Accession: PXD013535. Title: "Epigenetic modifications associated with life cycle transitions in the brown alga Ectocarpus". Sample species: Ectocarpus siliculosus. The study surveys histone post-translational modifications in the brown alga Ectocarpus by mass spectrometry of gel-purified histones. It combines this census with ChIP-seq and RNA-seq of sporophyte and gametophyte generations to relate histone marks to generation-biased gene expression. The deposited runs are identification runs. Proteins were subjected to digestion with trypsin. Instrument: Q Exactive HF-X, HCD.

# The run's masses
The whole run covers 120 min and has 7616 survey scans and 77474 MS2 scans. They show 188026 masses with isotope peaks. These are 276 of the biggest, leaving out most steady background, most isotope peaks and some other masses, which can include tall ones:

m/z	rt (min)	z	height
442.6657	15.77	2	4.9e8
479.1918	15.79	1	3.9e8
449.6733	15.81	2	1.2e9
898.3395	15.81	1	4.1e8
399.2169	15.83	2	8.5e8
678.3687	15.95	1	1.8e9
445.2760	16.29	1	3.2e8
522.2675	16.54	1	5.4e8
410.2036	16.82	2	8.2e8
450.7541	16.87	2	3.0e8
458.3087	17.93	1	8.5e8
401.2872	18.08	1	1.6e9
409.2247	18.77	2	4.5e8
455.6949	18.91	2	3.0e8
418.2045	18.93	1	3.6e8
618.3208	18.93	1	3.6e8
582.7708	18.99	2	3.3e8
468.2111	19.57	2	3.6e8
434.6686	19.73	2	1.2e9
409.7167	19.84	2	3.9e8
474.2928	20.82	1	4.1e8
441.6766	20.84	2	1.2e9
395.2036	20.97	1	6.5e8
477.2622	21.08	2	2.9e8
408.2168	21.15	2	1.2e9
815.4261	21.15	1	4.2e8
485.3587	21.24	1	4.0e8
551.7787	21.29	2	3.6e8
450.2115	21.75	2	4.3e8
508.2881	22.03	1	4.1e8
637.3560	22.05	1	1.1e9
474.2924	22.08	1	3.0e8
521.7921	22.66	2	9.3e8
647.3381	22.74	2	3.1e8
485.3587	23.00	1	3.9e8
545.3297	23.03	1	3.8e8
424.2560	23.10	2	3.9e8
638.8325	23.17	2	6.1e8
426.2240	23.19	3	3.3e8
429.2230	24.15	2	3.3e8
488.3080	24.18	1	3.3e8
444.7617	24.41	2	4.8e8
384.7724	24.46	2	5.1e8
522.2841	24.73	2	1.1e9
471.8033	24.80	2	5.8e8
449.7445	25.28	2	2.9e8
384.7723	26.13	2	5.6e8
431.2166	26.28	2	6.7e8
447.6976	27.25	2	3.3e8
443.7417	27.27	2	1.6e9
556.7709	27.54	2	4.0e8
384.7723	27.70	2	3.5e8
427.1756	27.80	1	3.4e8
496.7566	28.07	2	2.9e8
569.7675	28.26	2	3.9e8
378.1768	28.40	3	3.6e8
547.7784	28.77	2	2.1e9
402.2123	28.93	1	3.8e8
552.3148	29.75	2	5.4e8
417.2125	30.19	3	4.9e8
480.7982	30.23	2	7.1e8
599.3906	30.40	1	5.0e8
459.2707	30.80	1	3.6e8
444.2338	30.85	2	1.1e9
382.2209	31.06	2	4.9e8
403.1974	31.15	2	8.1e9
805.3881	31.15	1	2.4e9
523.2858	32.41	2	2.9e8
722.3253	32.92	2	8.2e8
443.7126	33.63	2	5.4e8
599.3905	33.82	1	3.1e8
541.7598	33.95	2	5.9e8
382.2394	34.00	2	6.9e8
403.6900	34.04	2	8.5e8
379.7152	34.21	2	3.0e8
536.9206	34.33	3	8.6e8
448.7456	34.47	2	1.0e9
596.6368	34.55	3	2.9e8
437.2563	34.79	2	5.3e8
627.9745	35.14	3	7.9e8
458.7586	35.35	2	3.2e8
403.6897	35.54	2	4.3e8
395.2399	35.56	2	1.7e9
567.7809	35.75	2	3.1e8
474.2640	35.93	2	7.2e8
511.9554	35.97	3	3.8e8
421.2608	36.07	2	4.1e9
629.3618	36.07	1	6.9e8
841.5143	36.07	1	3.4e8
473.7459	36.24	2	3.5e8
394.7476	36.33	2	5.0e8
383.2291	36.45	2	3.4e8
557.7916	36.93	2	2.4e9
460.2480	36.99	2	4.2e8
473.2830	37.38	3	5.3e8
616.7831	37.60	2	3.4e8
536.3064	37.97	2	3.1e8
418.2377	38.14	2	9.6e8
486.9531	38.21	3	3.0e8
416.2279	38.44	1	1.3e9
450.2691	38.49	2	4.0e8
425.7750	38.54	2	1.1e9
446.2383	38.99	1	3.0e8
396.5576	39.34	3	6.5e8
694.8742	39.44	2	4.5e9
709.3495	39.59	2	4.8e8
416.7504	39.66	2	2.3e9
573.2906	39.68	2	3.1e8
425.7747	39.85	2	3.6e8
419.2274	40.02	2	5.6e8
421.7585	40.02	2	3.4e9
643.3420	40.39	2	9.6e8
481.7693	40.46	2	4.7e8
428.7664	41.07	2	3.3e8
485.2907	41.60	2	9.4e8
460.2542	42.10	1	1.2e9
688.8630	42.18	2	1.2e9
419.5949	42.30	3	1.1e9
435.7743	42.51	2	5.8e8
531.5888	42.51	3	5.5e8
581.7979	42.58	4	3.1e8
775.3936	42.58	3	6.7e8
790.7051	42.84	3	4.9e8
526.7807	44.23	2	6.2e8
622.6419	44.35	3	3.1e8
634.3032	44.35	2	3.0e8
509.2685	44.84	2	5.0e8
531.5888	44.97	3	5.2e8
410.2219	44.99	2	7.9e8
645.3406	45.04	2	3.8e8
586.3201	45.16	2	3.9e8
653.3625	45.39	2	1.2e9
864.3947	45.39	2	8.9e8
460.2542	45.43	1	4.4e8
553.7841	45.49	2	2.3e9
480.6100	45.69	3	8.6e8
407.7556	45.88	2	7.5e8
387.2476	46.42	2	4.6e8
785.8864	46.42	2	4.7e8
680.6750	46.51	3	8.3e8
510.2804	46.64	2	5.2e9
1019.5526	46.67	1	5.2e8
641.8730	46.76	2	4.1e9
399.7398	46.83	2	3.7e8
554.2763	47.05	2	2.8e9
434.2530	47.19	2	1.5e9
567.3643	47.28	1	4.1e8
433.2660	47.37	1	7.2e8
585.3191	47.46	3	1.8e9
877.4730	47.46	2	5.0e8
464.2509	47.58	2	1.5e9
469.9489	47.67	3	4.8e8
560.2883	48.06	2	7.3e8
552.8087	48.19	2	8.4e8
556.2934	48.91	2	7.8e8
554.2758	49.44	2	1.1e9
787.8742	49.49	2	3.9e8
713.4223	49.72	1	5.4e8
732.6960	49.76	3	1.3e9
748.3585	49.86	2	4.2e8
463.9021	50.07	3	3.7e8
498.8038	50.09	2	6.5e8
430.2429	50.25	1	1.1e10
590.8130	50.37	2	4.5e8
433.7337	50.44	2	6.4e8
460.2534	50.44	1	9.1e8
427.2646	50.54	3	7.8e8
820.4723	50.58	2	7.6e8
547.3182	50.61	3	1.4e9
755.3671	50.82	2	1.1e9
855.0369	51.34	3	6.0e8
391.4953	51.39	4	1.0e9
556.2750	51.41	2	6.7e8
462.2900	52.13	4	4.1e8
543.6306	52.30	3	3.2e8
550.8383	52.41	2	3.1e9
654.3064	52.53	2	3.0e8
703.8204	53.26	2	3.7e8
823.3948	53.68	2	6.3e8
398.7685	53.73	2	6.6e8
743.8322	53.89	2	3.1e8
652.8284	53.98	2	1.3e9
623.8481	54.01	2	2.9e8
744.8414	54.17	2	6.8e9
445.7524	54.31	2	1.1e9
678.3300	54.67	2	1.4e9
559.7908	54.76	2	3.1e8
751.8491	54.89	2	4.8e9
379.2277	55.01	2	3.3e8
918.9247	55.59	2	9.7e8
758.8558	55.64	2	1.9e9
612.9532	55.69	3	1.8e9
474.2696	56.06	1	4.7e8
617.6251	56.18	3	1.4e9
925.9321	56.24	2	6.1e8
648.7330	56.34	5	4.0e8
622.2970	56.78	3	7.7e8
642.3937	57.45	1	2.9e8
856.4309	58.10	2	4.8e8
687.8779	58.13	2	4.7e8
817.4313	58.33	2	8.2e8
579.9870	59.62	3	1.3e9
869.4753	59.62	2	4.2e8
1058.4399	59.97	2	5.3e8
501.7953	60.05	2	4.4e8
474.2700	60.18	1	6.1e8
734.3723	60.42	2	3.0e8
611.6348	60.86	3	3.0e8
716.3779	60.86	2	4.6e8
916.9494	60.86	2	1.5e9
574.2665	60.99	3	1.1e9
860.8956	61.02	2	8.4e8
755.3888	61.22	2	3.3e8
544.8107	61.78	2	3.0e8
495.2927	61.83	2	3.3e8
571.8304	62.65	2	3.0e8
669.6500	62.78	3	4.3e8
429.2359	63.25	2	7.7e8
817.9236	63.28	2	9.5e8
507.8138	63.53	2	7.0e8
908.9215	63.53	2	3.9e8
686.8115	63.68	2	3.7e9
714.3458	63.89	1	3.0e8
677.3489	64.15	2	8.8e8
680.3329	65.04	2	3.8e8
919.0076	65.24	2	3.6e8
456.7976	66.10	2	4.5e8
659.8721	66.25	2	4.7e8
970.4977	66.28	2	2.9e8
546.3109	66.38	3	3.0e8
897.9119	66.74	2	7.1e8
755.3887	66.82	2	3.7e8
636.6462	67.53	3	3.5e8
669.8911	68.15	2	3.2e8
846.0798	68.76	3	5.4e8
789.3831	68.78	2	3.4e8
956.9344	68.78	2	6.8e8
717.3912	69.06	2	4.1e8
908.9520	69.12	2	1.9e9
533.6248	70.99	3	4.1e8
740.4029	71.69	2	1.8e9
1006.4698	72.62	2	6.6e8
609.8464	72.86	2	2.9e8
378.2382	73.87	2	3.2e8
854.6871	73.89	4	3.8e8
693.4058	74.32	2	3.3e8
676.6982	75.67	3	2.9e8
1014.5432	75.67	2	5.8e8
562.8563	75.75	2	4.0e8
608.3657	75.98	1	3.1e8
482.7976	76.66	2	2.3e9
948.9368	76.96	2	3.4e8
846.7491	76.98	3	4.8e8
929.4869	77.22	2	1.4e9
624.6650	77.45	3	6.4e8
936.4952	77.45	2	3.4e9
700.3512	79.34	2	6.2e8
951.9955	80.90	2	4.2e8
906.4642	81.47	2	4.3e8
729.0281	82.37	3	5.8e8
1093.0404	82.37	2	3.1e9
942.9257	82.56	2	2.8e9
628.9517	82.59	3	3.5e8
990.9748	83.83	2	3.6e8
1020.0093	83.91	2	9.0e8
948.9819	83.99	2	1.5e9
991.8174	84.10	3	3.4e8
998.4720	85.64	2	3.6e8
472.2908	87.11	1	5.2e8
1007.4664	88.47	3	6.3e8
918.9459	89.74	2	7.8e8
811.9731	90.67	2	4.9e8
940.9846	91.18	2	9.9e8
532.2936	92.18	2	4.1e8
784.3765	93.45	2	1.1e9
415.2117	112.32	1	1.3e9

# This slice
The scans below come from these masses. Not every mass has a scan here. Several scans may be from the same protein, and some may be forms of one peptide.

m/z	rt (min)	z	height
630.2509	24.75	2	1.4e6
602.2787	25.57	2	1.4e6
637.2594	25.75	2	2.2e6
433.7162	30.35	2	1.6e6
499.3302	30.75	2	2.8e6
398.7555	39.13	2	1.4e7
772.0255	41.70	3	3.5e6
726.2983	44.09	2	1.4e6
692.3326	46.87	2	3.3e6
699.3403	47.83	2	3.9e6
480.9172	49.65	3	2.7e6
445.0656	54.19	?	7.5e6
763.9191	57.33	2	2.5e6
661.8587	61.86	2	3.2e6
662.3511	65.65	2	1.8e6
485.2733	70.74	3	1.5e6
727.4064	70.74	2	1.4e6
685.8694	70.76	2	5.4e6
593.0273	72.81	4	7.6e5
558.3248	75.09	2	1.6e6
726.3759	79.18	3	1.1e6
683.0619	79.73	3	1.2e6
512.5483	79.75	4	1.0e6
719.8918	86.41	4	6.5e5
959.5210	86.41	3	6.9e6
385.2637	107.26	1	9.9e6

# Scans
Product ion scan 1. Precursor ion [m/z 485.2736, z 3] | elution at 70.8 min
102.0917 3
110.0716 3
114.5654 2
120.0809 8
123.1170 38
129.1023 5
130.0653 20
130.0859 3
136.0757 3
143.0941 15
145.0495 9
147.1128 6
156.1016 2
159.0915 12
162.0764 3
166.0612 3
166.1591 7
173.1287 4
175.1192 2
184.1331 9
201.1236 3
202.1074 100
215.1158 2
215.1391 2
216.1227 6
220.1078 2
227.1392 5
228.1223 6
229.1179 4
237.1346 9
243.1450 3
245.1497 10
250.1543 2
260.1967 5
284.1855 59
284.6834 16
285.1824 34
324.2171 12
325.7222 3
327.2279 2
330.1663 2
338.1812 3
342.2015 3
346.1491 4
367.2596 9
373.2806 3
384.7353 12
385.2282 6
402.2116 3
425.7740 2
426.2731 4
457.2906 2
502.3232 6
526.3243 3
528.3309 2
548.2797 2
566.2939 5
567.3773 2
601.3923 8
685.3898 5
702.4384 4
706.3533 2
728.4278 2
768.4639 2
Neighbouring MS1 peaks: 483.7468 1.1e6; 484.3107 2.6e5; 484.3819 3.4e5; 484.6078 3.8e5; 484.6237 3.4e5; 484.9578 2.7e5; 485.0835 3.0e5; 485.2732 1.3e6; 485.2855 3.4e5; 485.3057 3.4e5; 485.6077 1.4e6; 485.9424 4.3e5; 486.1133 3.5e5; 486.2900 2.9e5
Assignment: VHTIDWTVELLK, good, 90%
Source protein: Alpha-dioxygenase (DOX, D8LJL3)
Ions assigned:
y1 147.1128
y2 260.1967
y3 373.2806
y4 502.3232
y5 601.3923
y6 702.4384
b2 237.1346
b3 338.1812
b5 566.2939
y1-H2O 129.1023
y1-NH3 130.0859
b5-H2O 548.2797
immonium H 110.0716
immonium W 159.0915

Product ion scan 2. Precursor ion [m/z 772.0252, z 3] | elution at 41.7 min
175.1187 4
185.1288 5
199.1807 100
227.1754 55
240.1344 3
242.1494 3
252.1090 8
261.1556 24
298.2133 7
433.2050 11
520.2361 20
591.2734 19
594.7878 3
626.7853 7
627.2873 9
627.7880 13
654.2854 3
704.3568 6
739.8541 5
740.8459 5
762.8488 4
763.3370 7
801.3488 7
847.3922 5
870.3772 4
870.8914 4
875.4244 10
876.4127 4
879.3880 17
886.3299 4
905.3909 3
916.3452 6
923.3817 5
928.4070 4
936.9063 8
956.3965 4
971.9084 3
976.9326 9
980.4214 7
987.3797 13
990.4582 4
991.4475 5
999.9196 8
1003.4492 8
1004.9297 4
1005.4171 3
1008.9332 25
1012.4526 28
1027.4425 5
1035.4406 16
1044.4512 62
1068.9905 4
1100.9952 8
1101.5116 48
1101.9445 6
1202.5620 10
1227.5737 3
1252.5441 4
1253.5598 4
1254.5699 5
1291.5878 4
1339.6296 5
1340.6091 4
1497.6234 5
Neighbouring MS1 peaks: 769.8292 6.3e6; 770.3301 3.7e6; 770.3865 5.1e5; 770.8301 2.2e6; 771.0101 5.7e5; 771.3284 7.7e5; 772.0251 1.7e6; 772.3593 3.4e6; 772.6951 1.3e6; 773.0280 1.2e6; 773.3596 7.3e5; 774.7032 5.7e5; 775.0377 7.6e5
Assignment: ILAGSDGVM[+15.9949]DHTPEGNIASGDNK, firm, 99%
Source protein: Alpha-dioxygenase (DOX, D8LJL3)
Ions assigned:
y2 261.1556
y4 433.2050
y5 520.2361
y6 591.2734
y7 704.3568
y9 875.4244
y11 1101.5116
y12 1202.5620
y13 1339.6296
y15(2+) 801.3488
y17(2+) 879.3880
y18(2+) 936.9063
y19(2+) 980.4214
y20(2+) 1008.9332
y21(2+) 1044.4512
y22(2+) 1100.9952
b2 227.1754
b3 298.2133
y5-NH3(2+) 252.1090
y17-CH4SO(2+) 847.3922
y17-H2O(2+) 870.3772
y19-NH3(2+) 971.9084
y20-CH4SO(2+) 976.9326
y20-H2O(2+) 999.9196
y21-CH4SO(2+) 1012.4526
y21-H2O(2+) 1035.4406
y22-CH4SO(2+) 1068.9905
a2 199.1807
int(LA) 185.1288
int(LAG) 242.1494

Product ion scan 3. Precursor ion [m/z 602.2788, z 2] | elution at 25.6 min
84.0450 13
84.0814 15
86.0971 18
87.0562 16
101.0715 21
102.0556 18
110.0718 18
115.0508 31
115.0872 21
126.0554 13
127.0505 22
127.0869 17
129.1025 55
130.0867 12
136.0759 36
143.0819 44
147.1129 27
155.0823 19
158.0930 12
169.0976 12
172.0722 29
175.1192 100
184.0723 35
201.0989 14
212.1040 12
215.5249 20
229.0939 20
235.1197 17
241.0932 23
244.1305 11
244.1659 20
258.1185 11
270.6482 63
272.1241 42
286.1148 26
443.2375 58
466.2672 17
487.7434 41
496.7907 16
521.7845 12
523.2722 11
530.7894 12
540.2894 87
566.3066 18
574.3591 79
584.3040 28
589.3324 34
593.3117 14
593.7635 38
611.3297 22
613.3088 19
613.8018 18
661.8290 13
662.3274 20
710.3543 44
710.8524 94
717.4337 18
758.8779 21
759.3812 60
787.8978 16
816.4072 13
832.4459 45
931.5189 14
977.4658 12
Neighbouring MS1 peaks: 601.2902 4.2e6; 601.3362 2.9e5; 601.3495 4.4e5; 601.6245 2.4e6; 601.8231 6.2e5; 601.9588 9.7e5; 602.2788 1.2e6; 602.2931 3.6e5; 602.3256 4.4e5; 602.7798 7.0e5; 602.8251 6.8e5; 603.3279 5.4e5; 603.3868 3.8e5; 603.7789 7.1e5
Assignment: no reliable match
Seems to contain ions of: GGGGGPPPHQQGYAPPGGGR [z=3] - b2 115.0508, b3 172.0722, y1 175.1192, b4 229.0939, b5 286.1148, y5 443.2375, y6 540.2894, y7 611.3297

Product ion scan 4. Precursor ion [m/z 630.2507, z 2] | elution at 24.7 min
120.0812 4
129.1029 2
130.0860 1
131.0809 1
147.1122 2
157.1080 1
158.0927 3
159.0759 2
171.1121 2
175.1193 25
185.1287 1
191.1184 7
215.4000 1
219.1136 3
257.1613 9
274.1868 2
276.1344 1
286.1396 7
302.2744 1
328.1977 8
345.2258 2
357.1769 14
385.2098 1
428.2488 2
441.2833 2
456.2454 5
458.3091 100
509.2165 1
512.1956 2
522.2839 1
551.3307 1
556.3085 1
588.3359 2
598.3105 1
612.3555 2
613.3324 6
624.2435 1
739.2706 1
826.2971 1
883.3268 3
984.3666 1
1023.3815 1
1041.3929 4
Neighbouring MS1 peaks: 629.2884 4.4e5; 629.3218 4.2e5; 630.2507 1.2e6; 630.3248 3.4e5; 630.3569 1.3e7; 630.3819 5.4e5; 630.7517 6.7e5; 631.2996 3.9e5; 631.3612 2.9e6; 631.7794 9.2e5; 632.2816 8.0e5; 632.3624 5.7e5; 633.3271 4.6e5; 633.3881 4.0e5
Assignment: AFGTGSDDSSC[+57.0215]R, firm, 99%
Source protein: Uncharacterized protein (Esi_0047_0112, D7G2C0)
Ions assigned:
y1 175.1193
y4 509.2165
y5 624.2435
y6 739.2706
y7 826.2971
y8 883.3268
y9 984.3666
y10 1041.3929
b2 219.1136
b3 276.1344
y1-H2O 157.1080
y1-NH3 158.0927
y10-H2O 1023.3815
y10-H2O(2+) 512.1956
a2 191.1184
immonium F 120.0812

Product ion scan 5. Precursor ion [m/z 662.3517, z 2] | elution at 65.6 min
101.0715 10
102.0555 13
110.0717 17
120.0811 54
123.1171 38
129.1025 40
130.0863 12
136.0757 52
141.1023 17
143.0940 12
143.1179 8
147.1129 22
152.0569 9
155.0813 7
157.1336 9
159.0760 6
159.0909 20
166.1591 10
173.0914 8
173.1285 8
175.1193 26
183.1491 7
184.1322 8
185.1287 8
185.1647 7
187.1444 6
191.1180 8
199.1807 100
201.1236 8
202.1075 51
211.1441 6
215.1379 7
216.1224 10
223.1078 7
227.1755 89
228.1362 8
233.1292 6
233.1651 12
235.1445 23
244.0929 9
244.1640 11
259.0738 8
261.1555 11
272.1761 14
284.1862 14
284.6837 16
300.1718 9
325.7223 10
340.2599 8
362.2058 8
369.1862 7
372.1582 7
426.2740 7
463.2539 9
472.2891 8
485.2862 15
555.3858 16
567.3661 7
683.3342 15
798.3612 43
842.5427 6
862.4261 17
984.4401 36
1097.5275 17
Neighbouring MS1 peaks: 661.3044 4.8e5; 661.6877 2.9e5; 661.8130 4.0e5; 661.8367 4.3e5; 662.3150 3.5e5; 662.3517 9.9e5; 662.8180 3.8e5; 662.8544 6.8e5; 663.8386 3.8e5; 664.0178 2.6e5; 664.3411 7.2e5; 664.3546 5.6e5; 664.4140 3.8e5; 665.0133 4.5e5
Assignment: LIIWN[+0.9840]GYTTNK, firm, 99%
Source protein: Uncharacterized protein (Esi_0047_0112, D7G2C0)
Ions assigned:
y1 147.1129
y2 261.1555
y3 362.2058
y4 463.2539
y6 683.3342
y7 798.3612
y8 984.4401
y9 1097.5275
b2 227.1755
b3 340.2599
y1-H2O 129.1025
y1-NH3 130.0863
a2 199.1807
int(IW-CO) 272.1761
int(IW) 300.1718
immonium Y 136.0757
immonium W 159.0909

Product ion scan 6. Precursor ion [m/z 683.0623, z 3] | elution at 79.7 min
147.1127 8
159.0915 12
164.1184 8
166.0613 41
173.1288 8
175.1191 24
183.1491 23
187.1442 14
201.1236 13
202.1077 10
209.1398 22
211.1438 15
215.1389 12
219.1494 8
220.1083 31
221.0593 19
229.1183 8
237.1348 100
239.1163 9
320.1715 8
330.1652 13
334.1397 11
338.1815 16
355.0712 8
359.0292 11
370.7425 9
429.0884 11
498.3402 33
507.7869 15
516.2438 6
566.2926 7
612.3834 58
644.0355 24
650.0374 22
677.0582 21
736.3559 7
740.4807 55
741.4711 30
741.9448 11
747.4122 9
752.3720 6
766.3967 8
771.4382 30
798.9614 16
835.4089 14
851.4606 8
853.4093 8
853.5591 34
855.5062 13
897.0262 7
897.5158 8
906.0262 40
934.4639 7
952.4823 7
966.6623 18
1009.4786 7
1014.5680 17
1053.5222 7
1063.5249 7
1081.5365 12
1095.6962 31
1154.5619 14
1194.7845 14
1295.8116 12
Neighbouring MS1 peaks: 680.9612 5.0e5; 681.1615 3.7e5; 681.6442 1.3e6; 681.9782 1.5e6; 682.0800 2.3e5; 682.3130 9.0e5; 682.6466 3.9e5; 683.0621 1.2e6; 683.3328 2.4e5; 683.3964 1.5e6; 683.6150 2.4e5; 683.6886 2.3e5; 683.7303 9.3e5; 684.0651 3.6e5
Against scan 1, the neutral mass is about 593.37 Da heavier. Shared peaks include scan 1's b2, b3 and b5. Shifted by that mass: scan 1's y1 to 740.4807 (y6 here), y2 to 853.5591 (y7 here), y3 to 966.6623 (y8 here), y4 to 1095.6962 (y9 here), y6 to 1295.8116 (y11 here).
Assignment: VHTIDWTVELLKNPILR, firm, 99%
Source protein: Alpha-dioxygenase (DOX, D8LJL3)
Ions assigned:
y1 175.1191
y4 498.3402
y5 612.3834
y6 740.4807
y6(2+) 370.7425
y7 853.5591
y8 966.6623
y9 1095.6962
y11 1295.8116
y13(2+) 798.9614
y14(2+) 855.5062
y15(2+) 906.0262
y16(3+) 650.0374
b2 237.1348
b3 338.1815
b5 566.2926
b6 752.3720
b7 853.4093
b8 952.4823
b9 1081.5365
y15-H2O(2+) 897.0262
y15-NH3(2+) 897.5158
b3-H2O 320.1715
b7-H2O 835.4089
b8-H2O 934.4639
b9-H2O 1063.5249
a2 209.1398
prec-H2O(3+) 677.0582
int(TV-CO) 173.1288
int(PI-CO) 183.1491
int(TI-CO) 187.1442
int(TV) 201.1236
int(PI) 211.1438
int(TI) 215.1389
int(ID) 229.1183
int(HT) 239.1163
int(TID) 330.1652
int(TIDW) 516.2438
immonium W 159.0915

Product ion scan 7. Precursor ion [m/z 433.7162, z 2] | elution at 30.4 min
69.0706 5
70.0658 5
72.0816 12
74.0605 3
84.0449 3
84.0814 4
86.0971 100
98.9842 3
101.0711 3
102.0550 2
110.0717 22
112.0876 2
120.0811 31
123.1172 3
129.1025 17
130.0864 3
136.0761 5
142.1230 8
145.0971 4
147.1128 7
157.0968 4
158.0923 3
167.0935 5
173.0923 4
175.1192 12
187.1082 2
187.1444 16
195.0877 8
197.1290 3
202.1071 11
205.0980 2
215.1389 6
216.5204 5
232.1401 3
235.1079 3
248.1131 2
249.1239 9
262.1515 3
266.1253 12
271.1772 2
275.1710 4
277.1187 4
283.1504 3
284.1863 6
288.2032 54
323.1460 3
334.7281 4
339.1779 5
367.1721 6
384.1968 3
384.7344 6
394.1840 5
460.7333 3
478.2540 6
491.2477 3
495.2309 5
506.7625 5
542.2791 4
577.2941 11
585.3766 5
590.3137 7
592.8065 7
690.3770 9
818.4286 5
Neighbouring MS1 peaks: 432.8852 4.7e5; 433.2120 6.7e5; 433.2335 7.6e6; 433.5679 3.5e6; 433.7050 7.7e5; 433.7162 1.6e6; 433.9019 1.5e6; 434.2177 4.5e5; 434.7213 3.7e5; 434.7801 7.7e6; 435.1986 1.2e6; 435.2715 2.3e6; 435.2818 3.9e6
Assignment: FEVTDGAK, tentative, 60% or something unlisted, tentative, 40%
Source protein: Uncharacterized protein (Esi_0049_0076, D7G2Y5), if the peptide is right
Ions assigned:
y1 147.1128
y3 275.1710
y5 491.2477
y6 590.3137
b2 277.1187
y1-H2O 129.1025
y1-NH3 130.0864
a2 249.1239
immonium V 72.0816
immonium T 74.0605
immonium E-H2O 84.0449
immonium K-NH3 84.0814
immonium E 102.0550
immonium F 120.0811

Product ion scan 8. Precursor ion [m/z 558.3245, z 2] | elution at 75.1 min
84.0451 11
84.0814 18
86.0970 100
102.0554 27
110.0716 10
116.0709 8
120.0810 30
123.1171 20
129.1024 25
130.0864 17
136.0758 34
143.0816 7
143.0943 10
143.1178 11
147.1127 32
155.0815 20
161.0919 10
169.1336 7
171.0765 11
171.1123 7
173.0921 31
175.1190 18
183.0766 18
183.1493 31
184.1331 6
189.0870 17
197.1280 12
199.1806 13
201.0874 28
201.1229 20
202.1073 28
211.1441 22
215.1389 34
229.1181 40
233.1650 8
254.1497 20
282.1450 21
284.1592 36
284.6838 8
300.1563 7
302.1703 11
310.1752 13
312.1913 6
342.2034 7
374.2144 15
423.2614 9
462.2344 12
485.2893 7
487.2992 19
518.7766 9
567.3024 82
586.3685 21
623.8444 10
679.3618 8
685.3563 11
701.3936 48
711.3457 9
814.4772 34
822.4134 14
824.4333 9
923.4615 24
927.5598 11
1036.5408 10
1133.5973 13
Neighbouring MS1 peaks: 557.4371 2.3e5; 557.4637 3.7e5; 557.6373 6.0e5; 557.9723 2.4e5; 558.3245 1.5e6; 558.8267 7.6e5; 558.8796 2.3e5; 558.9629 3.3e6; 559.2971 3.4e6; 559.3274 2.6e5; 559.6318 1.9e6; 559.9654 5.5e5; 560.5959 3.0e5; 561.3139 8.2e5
Assignment: STLLDVLAQR, firm, 99%
Source protein: ABC transporter domain-containing protein (Esi_0187_0061, D7FP97)
Ions assigned:
y1 175.1190
y3 374.2144
y4 487.2992
y5 586.3685
y6 701.3936
y7 814.4772
y8 927.5598
b2 189.0870
b3 302.1703
b2-H2O 171.0765
b3-H2O 284.1592
a2 161.0919
int(LLD) 342.2034
immonium Q-NH3 84.0451
immonium L/I 86.0970
Looks chimeric with: EAVELPLTHFDLYK [z=3] - y1 147.1127, b2 201.0874, b3 300.1563, y2 310.1752, y3 423.2614, y5 685.3563, y6 822.4134, y7 923.4615, y8 1036.5408, y9 1133.5973

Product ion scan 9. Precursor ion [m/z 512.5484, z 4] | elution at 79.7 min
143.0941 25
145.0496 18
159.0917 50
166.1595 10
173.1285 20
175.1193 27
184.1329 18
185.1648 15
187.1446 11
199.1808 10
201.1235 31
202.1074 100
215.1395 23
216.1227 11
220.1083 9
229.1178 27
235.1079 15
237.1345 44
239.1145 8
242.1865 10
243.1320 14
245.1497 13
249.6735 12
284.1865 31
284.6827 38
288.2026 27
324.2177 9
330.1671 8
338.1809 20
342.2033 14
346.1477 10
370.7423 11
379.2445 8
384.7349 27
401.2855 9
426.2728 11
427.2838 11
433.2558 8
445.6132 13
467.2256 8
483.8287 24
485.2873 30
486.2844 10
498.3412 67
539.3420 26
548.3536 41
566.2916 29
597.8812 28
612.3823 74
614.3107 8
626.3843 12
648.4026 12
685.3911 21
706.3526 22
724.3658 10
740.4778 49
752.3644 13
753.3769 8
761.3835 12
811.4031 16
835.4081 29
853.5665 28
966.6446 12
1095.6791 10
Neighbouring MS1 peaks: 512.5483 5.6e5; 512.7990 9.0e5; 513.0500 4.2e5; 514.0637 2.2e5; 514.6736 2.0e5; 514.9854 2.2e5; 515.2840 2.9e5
The same neutral mass as scan 6, in a different charge state and at about the same time. The peaks in common include scan 6's y1, y4, y5, y6, y6(2+), y7, y8 and y9.
Assignment: VHTIDWTVELLKNPILR, firm, 99%
Source protein: Alpha-dioxygenase (DOX, D8LJL3)
Ions assigned:
y1 175.1193
y2 288.2026
y3 401.2855
y4 498.3412
y4(2+) 249.6735
y5 612.3823
y6 740.4778
y6(2+) 370.7423
y7 853.5665
y7(2+) 427.2838
y8 966.6446
y8(2+) 483.8287
y9 1095.6791
y9(2+) 548.3536
y10(2+) 597.8812
y11(2+) 648.4026
b2 237.1345
b3 338.1809
b5 566.2916
b6 752.3644
y9-H2O(2+) 539.3420
b4-H2O 433.2558
b7-H2O 835.4081
int(TV-CO) 173.1285
int(TI-CO) 187.1446
int(TV) 201.1235
int(TI) 215.1395
int(ID) 229.1178
int(HT) 239.1145
int(LK) 242.1865
int(EL) 243.1320
int(TID) 330.1671
int(VEL) 342.2033
int(HTID) 467.2256
immonium W 159.0917

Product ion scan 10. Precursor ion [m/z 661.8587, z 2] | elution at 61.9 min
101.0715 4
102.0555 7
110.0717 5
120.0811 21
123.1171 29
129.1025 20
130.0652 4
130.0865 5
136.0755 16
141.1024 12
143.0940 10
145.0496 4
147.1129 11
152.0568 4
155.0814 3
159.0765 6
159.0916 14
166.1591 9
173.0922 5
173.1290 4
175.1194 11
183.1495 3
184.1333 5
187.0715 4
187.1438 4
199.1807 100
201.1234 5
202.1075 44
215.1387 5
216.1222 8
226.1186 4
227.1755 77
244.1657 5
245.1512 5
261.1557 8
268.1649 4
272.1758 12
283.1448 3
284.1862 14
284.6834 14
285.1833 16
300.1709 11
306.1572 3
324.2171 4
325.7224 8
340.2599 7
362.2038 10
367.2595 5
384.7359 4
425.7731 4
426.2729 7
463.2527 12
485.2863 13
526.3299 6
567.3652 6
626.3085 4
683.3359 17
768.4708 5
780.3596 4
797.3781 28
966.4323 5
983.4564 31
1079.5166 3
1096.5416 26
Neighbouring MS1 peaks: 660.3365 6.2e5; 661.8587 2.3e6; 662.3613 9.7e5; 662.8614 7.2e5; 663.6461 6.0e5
Against scan 5, this peptide measures about 0.99 Da lighter. Shared peaks include that scan's b2, b3, y1, y2, y3, y4 and y6. Shifted by that mass: that scan's y7 to 797.3781, y8 to 983.4564, y9 to 1096.5416.
Assignment: LIIWNGYTTNK, firm, 99%
Source protein: Uncharacterized protein (Esi_0047_0112, D7G2C0)
Ions assigned:
y1 147.1129
y2 261.1557
y3 362.2038
y4 463.2527
y5 626.3085
y6 683.3359
y7 797.3781
y8 983.4564
y9 1096.5416
b2 227.1755
b3 340.2599
y1-H2O 129.1025
y1-NH3 130.0865
y7-NH3 780.3596
y8-NH3 966.4323
y9-NH3 1079.5166
a2 199.1807
int(IW-CO) 272.1758
int(IW) 300.1709
immonium Y 136.0755
immonium W 159.0916

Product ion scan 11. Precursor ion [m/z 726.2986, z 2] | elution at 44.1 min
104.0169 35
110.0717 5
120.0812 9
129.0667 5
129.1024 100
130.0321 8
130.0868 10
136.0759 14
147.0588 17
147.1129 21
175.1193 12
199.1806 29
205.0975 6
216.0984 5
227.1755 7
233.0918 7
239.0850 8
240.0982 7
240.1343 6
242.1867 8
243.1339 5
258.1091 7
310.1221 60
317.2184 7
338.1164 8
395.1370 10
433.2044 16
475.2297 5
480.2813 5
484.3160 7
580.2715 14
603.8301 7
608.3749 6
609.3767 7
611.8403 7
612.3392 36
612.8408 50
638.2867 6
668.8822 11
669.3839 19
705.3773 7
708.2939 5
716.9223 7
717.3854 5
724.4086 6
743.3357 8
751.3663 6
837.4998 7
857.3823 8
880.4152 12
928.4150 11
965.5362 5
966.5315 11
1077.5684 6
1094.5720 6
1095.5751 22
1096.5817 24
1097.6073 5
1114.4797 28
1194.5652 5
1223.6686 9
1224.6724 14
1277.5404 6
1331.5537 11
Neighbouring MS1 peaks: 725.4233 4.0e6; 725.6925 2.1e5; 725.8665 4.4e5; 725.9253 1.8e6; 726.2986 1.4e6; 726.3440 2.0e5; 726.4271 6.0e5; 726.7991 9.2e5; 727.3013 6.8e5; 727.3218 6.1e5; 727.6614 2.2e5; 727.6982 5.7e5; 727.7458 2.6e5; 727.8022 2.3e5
Assignment: C[+71.0371]YGEANYFGNDK, good, 90%
Source protein: Uncharacterized protein (Esi_0047_0112, D7G2C0)
Ions assigned:
y1 147.1129
y4 433.2044
y5 580.2715
y6 743.3357
y7 857.3823
y8 928.4150
y10 1114.4797
y11 1277.5404
b2 338.1164
b3 395.1370
y1-H2O 129.1024
y1-NH3 130.0868
a1 147.0588
a2 310.1221
int(GEA-H2O) 240.0982
int(GEA) 258.1091
immonium F 120.0812
immonium Y 136.0759

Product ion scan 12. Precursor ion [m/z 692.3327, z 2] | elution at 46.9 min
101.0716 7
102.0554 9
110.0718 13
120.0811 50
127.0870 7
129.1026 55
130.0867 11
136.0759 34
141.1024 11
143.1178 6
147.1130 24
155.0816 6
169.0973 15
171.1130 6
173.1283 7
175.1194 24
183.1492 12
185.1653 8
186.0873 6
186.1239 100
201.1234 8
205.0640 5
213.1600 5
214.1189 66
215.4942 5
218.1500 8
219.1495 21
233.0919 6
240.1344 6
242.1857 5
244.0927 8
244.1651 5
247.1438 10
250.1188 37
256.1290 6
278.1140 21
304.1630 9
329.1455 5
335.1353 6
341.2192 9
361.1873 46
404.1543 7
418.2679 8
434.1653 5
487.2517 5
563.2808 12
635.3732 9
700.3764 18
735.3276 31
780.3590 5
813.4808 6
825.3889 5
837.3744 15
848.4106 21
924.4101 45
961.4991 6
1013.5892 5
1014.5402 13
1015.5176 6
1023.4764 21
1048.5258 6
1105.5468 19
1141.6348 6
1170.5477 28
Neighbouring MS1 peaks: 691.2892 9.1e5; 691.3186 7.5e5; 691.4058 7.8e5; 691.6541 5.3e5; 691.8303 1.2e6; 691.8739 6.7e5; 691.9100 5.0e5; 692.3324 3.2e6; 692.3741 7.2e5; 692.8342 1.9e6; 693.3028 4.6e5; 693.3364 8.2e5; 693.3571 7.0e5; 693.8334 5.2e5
Assignment: NVFVSGSC[+57.0215]DSLAK, firm, 99%
Source protein: Uncharacterized protein (Esi_0047_0112, D7G2C0)
Ions assigned:
y1 147.1130
y2 218.1500
y4 418.2679
y7 780.3590
y8 837.3744
y9 924.4101
y10 1023.4764
y11 1170.5477
b2 214.1189
b3 361.1873
y1-H2O 129.1026
y1-NH3 130.0867
y2-NH3 201.1234
a2 186.1239
int(VF-CO) 219.1495
int(VF) 247.1438
immonium F 120.0811

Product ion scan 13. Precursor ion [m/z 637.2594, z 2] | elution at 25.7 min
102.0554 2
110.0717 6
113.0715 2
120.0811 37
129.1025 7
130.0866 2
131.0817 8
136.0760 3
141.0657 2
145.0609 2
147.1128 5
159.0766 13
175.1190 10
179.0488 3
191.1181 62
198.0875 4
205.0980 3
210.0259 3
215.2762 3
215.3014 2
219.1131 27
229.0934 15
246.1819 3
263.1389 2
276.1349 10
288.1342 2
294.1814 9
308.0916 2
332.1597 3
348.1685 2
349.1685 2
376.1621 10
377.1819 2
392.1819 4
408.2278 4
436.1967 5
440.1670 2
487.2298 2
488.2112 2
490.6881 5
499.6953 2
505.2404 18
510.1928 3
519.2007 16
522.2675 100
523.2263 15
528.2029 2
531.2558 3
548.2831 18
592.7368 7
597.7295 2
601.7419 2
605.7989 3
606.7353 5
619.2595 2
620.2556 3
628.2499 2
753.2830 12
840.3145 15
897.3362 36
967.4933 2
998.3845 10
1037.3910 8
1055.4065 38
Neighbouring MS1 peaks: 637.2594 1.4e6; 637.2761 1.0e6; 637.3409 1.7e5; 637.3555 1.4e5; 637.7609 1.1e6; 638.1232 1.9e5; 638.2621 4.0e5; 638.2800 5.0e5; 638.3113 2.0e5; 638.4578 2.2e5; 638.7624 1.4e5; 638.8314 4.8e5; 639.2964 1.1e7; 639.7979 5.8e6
Against scan 4, this peptide measures about 14.02 Da heavier. Shared peaks include scan 4's b2, b3 and y1. Moved by the same mass: scan 4's y4 to 523.2263, y6 to 753.2830, y7 to 840.3145, y8 to 897.3362, y9 to 998.3845.
Assignment: AFGTGSDDSSC[+71.0371]R, good, 90%
Source protein: Uncharacterized protein (Esi_0047_0112, D7G2C0)
Ions assigned:
y1 175.1190
y2 349.1685
y3 436.1967
y4 523.2263
y6 753.2830
y7 840.3145
y8 897.3362
y9 998.3845
y9(2+) 499.6953
y10 1055.4065
y10(2+) 528.2029
y11(2+) 601.7419
b2 219.1131
b3 276.1349
b4 377.1819
y8-H2O(2+) 440.1670
y9-H2O(2+) 490.6881
y10-H2O 1037.3910
y10-H2O(2+) 519.2007
y11-H2O(2+) 592.7368
a2 191.1181
prec-H2O(2+) 628.2499
int(GT-CO) 131.0817
int(GT-H2O) 141.0657
int(GS) 145.0609
int(GT) 159.0766
int(FG) 205.0980
immonium F 120.0811

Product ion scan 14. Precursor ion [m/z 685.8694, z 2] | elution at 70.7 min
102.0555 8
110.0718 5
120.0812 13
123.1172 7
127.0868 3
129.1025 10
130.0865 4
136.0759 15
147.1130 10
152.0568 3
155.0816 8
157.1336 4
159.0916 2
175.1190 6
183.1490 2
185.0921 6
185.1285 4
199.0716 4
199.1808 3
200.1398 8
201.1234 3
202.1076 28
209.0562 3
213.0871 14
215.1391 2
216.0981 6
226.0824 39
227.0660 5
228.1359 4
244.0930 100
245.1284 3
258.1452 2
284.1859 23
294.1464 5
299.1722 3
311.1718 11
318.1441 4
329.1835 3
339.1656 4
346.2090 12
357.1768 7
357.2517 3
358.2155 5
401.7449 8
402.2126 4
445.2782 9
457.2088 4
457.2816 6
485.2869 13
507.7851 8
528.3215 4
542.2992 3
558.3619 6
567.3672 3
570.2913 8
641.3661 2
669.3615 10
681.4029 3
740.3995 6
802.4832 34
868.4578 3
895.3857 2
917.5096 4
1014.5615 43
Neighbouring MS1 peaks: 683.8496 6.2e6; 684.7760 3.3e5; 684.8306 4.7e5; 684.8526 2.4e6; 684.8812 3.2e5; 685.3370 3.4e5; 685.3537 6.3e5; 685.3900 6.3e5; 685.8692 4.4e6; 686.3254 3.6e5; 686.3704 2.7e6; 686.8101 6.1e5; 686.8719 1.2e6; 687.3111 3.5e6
Assignment: ENIPDPFLVAQK, firm, 99%
Source protein: Alpha-dioxygenase (DOX, D8LJL3)
Ions assigned:
y1 147.1130
y3 346.2090
y4 445.2782
y5 558.3619
y7 802.4832
y7(2+) 401.7449
y8 917.5096
y9 1014.5615
y9(2+) 507.7851
b2 244.0930
b3 357.1768
y1-H2O 129.1025
y1-NH3 130.0865
y2-NH3 258.1452
b2-H2O 226.0824
b2-NH3 227.0660
b3-H2O 339.1656
a1 102.0555
a2 216.0981
a3 329.1835
int(PD-CO) 185.0921
int(NI-CO) 200.1398
int(PD) 213.0871
int(NI) 228.1359
int(PF) 245.1284
int(VAQ) 299.1722
int(PFL) 358.2155
int(PDPF) 457.2088
int(PFLV) 457.2816
int(PFLVA) 528.3215
int(PDPFL) 570.2913
int(PDPFLV) 669.3615
immonium F 120.0812

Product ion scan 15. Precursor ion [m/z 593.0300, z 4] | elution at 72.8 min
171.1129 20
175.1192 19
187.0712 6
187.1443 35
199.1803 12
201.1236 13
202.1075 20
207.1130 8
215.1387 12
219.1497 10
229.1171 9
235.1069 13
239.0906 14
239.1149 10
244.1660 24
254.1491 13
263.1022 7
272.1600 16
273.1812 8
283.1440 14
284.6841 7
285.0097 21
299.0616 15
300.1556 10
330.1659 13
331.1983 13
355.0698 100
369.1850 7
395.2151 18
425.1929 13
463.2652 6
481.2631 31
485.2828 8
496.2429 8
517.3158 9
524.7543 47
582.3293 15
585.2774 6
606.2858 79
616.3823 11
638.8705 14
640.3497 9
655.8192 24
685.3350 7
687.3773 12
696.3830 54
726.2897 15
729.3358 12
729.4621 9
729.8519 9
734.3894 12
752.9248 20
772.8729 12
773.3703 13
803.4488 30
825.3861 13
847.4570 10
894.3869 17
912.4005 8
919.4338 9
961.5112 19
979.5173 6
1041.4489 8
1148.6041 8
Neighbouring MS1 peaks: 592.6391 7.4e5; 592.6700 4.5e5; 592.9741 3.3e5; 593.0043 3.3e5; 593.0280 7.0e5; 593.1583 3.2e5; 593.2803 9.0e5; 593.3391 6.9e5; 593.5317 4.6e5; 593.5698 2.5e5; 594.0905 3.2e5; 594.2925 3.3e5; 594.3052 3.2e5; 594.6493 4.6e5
Assignment: THWWDVSFVYGSDEDTLRR, firm, 99%
Source protein: Alpha-dioxygenase (DOX, D8LJL3)
Ions assigned:
y1 175.1192
y4(2+) 273.1812
y6(2+) 395.2151
y8(2+) 496.2429
y9(2+) 524.7543
y10(2+) 606.2858
y11(2+) 655.8192
y13(2+) 772.8729
b2 239.1149
b3 425.1929
b5 726.2897
b7 912.4005
b7-H2O 894.3869
b8-H2O 1041.4489
int(DTL) 330.1659
y13(2+) iso1 773.3703

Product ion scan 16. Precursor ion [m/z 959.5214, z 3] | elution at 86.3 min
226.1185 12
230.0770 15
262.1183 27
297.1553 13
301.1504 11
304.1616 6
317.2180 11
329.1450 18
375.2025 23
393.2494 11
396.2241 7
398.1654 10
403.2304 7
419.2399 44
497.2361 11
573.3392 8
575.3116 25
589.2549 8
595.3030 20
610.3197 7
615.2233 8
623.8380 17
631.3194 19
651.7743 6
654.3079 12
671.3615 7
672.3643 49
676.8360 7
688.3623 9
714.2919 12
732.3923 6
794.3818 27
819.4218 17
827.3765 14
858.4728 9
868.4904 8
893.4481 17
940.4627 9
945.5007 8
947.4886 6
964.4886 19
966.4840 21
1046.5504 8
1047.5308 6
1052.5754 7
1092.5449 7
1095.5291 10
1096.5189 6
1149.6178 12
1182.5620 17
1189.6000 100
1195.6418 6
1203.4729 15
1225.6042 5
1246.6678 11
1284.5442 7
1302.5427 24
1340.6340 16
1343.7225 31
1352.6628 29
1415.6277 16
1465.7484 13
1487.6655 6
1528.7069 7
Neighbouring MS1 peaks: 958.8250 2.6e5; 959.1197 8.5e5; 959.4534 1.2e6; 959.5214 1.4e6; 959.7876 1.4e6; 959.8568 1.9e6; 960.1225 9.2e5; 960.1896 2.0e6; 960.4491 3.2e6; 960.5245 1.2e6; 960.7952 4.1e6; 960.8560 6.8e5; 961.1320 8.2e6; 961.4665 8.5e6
Assignment: FNLLPVDEVNPPVVPPPPAGGVPVYHR, good, 90%
Source protein: Alpha-dioxygenase (DOX, D8LJL3)
Ions assigned:
y5 671.3615
y11 1149.6178
y11(2+) 575.3116
y12 1246.6678
y12(2+) 623.8380
y13 1343.7225
y13(2+) 672.3643
y17(2+) 868.4904
b2 262.1183
b3 375.2025
int(PAG) 226.1185
int(PPVV) 393.2494
int(PVDEVN) 654.3079

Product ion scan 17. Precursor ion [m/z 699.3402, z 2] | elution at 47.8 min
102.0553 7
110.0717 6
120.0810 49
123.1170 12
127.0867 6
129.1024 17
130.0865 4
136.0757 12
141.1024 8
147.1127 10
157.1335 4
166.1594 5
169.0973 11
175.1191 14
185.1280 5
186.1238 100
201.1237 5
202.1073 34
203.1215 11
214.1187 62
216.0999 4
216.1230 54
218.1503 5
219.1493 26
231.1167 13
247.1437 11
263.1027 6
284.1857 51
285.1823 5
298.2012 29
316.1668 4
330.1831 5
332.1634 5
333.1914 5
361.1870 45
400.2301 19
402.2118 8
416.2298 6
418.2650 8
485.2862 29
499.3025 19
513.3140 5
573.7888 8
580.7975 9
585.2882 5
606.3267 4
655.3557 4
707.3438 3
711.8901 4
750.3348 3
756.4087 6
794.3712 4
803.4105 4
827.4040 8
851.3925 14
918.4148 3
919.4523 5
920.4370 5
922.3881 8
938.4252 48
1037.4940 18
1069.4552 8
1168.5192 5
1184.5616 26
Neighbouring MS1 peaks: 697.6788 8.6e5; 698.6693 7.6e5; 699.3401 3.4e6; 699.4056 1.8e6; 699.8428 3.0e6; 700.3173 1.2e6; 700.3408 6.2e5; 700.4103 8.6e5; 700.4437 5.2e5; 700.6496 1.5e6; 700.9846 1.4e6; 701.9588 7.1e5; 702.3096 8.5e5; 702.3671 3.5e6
Compared with scan 12, this peptide measures about 14.01 Da heavier. Shared peaks include scan 12's b2, b3, y1, y2 and y4. Shifted by that mass: that scan's y7 to 794.3712, y8 to 851.3925, y9 to 938.4252, y10 to 1037.4940, y11 to 1184.5616.
Assignment: NVFVSGSC[+71.0371]DSLAK, fair, 75% or something unlisted, speculative, 25%
Source protein: Uncharacterized protein (Esi_0047_0112, D7G2C0), if the peptide is right
Ions assigned:
y1 147.1127
y2 218.1503
y4 418.2650
y6 707.3438
y7 794.3712
y8 851.3925
y9 938.4252
y10 1037.4940
y11 1184.5616
b2 214.1187
b3 361.1870
y1-H2O 129.1024
y1-NH3 130.0865
y2-NH3 201.1237
a2 186.1238
a3 333.1914
int(LA-CO) 157.1335
int(LA) 185.1280
int(VF-CO) 219.1493
int(VF) 247.1437
immonium F 120.0810

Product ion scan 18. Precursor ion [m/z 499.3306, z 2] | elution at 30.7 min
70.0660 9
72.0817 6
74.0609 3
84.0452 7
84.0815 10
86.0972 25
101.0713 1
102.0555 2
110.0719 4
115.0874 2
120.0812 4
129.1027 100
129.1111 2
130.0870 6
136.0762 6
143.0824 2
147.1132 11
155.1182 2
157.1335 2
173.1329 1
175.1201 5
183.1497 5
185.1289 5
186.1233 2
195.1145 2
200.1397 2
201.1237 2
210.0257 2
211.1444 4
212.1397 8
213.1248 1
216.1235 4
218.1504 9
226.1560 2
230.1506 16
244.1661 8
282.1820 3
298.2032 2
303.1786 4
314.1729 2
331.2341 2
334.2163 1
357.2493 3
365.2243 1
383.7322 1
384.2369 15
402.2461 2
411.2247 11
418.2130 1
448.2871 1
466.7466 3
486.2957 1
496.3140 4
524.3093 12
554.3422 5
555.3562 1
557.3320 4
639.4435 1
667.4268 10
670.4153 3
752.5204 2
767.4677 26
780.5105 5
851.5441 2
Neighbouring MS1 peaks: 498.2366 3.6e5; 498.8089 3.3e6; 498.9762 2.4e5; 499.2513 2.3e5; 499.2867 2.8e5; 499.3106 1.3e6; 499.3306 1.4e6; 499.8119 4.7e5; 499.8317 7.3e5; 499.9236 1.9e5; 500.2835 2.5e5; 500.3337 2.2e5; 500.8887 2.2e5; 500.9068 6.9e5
Assignment: RQVAVLIAK, firm, 99%
Source protein: ER membrane protein complex subunit 2 (Esi_0024_0075, D8LJ58)
Ions assigned:
y1 147.1132
y2 218.1504
y3 331.2341
y7(2+) 357.2493
b3 384.2369
b5 554.3422
b6 667.4268
b6(2+) 334.2163
b7 780.5105
b8 851.5441
y1-H2O 129.1027
y1-NH3 130.0870
y2-H2O 200.1397
y2-NH3 201.1237
a7 752.5204
immonium V 72.0817
immonium Q-NH3 84.0452
immonium K-NH3 84.0815
immonium L/I 86.0972
immonium Q 101.0713

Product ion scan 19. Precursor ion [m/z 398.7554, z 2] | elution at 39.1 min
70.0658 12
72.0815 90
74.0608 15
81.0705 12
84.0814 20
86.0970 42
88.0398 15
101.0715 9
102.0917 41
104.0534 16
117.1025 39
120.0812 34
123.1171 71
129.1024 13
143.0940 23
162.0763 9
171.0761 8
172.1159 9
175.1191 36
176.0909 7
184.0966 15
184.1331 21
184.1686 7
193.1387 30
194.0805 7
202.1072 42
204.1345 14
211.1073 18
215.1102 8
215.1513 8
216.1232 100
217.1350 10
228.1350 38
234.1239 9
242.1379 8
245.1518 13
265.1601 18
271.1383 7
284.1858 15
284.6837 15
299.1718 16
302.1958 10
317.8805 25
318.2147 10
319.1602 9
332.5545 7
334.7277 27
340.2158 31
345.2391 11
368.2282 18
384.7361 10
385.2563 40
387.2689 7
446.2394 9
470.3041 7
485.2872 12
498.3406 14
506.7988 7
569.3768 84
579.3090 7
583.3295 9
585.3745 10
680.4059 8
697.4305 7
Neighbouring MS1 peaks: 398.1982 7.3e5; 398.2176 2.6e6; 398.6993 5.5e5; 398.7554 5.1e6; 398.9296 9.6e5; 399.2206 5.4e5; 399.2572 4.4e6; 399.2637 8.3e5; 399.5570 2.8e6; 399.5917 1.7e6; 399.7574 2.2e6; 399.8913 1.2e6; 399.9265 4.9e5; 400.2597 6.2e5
Assignment: VQAIPLR, firm, 99%
Source protein: Uncharacterized protein (Esi_0047_0112, D7G2C0)
Ions assigned:
y1 175.1191
y3 385.2563
y4 498.3406
y5 569.3768
y6 697.4305
b2 228.1350
b3 299.1718
y3-NH3 368.2282
y6-NH3 680.4059
b2-NH3 211.1073
immonium P 70.0658
immonium V 72.0815
immonium L/I 86.0970
immonium Q 101.0715

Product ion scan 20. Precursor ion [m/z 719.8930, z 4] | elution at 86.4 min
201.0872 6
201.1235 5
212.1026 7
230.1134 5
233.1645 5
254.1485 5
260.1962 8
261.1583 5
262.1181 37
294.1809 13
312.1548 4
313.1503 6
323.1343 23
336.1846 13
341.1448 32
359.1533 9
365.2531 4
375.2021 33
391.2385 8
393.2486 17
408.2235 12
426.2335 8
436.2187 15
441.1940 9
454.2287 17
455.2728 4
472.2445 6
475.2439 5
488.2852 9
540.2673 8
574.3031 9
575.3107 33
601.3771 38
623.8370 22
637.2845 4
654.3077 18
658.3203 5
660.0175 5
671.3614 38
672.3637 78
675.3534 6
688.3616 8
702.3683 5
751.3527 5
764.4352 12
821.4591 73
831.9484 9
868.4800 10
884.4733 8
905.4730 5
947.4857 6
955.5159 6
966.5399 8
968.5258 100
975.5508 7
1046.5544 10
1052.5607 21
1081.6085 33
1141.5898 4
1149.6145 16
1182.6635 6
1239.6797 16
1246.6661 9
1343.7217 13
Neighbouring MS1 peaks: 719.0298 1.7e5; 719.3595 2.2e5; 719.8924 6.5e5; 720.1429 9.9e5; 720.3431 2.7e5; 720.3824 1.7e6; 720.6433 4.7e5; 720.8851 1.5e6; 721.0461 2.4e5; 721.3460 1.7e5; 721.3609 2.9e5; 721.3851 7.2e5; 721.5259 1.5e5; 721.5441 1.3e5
The same neutral mass as scan 16, in a different charge state and at about the same time. Recurring here: that scan's y5, y11, y11(2+), y12, y12(2+), y13, y13(2+) and y17(2+).
Assignment: FNLLPVDEVNPPVVPPPPAGGVPVYHR, firm, 99%
Source protein: Alpha-dioxygenase (DOX, D8LJL3)
Ions assigned:
y3 475.2439
y4 574.3031
y5 671.3614
y5(2+) 336.1846
y8 884.4733
y9 955.5159
y10 1052.5607
y11 1149.6145
y11(2+) 575.3107
y12 1246.6661
y12(2+) 623.8370
y13 1343.7217
y13(2+) 672.3637
y17(2+) 868.4800
b2 262.1181
b3 375.2021
b4 488.2852
b10 1141.5898
int(GVP) 254.1485
int(PPV) 294.1809
int(PVD) 312.1548
int(PPVV) 393.2486
int(VNPP) 408.2235
int(PVDE) 441.1940
int(PVDEV) 540.2673
int(PVDEVN) 654.3077
Looks chimeric with: EAGTLFGYPLMLK [z=2] - b2 201.0872, y2 260.1962, b4 359.1533, y3 391.2385, y5 601.3771, y6 764.4352, y7 821.4591, y8 968.5258, y9 1081.6085, y10 1182.6635, y11 1239.6797

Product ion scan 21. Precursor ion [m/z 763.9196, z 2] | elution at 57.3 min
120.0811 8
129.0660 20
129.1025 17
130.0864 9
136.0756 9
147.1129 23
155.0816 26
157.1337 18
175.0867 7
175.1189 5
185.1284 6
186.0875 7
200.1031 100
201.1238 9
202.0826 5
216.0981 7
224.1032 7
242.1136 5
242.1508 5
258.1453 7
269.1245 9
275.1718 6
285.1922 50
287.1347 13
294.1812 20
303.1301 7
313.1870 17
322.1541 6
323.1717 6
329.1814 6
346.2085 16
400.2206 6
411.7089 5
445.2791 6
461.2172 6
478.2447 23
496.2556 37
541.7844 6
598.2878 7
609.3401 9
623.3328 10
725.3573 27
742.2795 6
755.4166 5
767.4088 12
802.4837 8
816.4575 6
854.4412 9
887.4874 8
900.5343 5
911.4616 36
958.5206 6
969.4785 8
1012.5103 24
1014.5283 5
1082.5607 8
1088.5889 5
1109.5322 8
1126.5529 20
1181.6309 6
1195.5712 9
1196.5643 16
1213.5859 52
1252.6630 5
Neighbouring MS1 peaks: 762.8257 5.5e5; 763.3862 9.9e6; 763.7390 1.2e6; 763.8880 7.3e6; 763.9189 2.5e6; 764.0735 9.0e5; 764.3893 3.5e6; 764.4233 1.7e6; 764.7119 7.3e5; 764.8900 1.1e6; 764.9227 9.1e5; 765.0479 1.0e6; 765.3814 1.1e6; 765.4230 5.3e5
Against scan 14, this peptide measures about 156.10 Da heavier. Recurring here: that scan's y1, y3, y4 and y7.
Assignment: RENIPDPFLVAQK, firm, 99%
Source protein: Alpha-dioxygenase (DOX, D8LJL3)
Ions assigned:
y1 147.1129
y2 275.1718
y3 346.2085
y4 445.2791
y7 802.4837
b6 725.3573
b7(2+) 411.7089
b8 969.4785
b9 1082.5607
b9(2+) 541.7844
b10 1181.6309
b11 1252.6630
y1-H2O 129.1025
y1-NH3 130.0864
y2-NH3 258.1453
y3-NH3 329.1814
b2-NH3 269.1245
b4-NH3 496.2556
immonium F 120.0811

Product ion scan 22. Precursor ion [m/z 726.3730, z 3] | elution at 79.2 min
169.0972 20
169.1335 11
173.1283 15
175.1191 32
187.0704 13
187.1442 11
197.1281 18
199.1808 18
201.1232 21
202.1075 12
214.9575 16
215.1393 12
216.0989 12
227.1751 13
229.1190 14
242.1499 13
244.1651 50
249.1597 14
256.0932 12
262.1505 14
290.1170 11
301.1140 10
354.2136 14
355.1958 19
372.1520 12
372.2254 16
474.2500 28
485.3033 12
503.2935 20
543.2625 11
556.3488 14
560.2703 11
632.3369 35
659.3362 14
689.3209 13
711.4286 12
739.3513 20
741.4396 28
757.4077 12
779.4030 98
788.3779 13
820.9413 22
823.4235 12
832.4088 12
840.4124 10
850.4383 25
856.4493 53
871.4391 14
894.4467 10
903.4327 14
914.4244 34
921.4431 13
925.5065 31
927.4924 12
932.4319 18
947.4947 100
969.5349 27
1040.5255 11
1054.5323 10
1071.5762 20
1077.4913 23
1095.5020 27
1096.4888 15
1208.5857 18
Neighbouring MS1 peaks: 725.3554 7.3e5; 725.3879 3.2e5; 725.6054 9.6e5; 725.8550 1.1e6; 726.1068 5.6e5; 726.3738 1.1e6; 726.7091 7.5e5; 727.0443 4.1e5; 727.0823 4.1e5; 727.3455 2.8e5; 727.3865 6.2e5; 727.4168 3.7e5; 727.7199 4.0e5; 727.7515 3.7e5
Assignment: VPFSEVEGSYLLDGQAIQPK, firm, 99%
Source protein: ABC transporter domain-containing protein (Esi_0187_0061, D7FP97)
Ions assigned:
y2 244.1651
y3 372.2254
y4 485.3033
y5 556.3488
y7 741.4396
y8 856.4493
y9 969.5349
b2 197.1281
b5 560.2703
b6 659.3362
b7 788.3779
b9 932.4319
b10 1095.5020
b11 1208.5857
y3-H2O 354.2136
y3-NH3 355.1958
b9-H2O 914.4244
b10-H2O 1077.4913
a2 169.1335
int(DGQ) 301.1140
int(DGQA) 372.1520

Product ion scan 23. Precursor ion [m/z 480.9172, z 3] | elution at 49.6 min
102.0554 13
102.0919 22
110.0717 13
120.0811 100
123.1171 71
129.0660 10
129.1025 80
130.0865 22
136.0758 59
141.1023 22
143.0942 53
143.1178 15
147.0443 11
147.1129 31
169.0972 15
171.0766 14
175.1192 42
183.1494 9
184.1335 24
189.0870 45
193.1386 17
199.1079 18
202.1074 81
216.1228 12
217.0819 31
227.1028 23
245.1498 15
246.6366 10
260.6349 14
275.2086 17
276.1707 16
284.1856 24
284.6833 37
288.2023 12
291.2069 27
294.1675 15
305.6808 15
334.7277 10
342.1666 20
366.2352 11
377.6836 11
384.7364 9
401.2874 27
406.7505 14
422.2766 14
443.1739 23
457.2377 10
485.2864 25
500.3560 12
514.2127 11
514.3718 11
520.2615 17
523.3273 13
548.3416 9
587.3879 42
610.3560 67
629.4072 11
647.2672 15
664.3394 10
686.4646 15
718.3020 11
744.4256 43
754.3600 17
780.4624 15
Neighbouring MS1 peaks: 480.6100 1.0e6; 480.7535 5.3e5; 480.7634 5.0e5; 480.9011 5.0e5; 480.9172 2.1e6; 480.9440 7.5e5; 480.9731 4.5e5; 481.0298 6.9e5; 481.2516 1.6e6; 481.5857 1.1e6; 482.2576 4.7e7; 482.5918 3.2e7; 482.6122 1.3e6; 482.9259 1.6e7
Assignment: APETDFGISTFKK, firm, 99%
Source protein: Uncharacterized protein (Esi_0009_0177, D8LTU5)
Ions assigned:
y1 147.1129
y2 275.2086
y3 422.2766
y4 523.3273
y5 610.3560
y5(2+) 305.6808
y7 780.4624
y12(3+) 457.2377
b2 169.0972
b5 514.2127
b7 718.3020
y1-H2O 129.1025
y1-NH3 130.0865
a2 141.1023
int(PETD) 443.1739
int(PETDFG) 647.2672
immonium E 102.0554
immonium F 120.0811
Looks chimeric with: RHPEYAVSVLLR [z=3] - y1 175.1192, y2 288.2023, b2 294.1675, y3 401.2874, y4 500.3560, b4 520.2615, y5 587.3879, b6 754.3600

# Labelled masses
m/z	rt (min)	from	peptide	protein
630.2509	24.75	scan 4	AFGTGSDDSSC[+57.0215]R	Uncharacterized protein (D7G2C0)
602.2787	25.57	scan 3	no label	-
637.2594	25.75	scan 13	AFGTGSDDSSC[+71.0371]R	Uncharacterized protein (D7G2C0)
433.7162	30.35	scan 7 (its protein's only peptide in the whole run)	FEVTDGAK (uncertain)	Uncharacterized protein (D7G2Y5), if the peptide is right (rests on one peptide)
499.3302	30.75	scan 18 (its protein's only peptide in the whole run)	RQVAVLIAK	ER membrane protein complex subunit 2 (D8LJ58) (rests on one peptide)
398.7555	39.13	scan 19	VQAIPLR	Uncharacterized protein (D7G2C0)
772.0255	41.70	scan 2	ILAGSDGVM[+15.9949]DHTPEGNIASGDNK	DOX
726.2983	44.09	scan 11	C[+71.0371]YGEANYFGNDK	Uncharacterized protein (D7G2C0)
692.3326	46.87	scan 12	NVFVSGSC[+57.0215]DSLAK	Uncharacterized protein (D7G2C0)
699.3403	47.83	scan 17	NVFVSGSC[+71.0371]DSLAK (uncertain)	Uncharacterized protein (D7G2C0), if the peptide is right
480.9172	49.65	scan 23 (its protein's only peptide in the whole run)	APETDFGISTFKK	Uncharacterized protein (D8LTU5) (rests on one peptide)
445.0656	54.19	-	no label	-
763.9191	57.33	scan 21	RENIPDPFLVAQK	DOX
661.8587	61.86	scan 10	LIIWNGYTTNK	Uncharacterized protein (D7G2C0)
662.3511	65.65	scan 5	LIIWN[+0.9840]GYTTNK	Uncharacterized protein (D7G2C0)
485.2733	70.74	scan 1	VHTIDWTVELLK	DOX
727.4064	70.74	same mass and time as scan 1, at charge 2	VHTIDWTVELLK	DOX
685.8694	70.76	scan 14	ENIPDPFLVAQK	DOX
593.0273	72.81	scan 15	THWWDVSFVYGSDEDTLRR	DOX
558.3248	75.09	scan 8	STLLDVLAQR	ABC transporter domain-containing protein (D7FP97)
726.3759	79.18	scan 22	VPFSEVEGSYLLDGQAIQPK	ABC transporter domain-containing protein (D7FP97)
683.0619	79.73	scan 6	VHTIDWTVELLKNPILR	DOX
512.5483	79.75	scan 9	VHTIDWTVELLKNPILR	DOX
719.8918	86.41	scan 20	FNLLPVDEVNPPVVPPPPAGGVPVYHR	DOX
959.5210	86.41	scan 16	FNLLPVDEVNPPVVPPPPAGGVPVYHR	DOX
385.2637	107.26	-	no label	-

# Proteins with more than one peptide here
- Scans 1, 2, 6, 9, 14, 15, 16, 20 and 21: 7 peptides of Alpha-dioxygenase (DOX, D8LJL3). These scans cover residues 70-96, 130-142, 224-242, 251-273 and 324-340 of its 353 residues.
- Scans 4, 5, 10, 11, 12, 13 and 19: 5 peptides of Uncharacterized protein (Esi_0047_0112, D7G2C0). These scans cover residues 84-101, 204-216, 247-258 and 264-275 of its 349 residues. Scan 17 may belong here too.
- Scans 8 and 22: 2 peptides of ABC transporter domain-containing protein (Esi_0187_0061, D7FP97). These scans cover residues 134-163 of its 659 residues.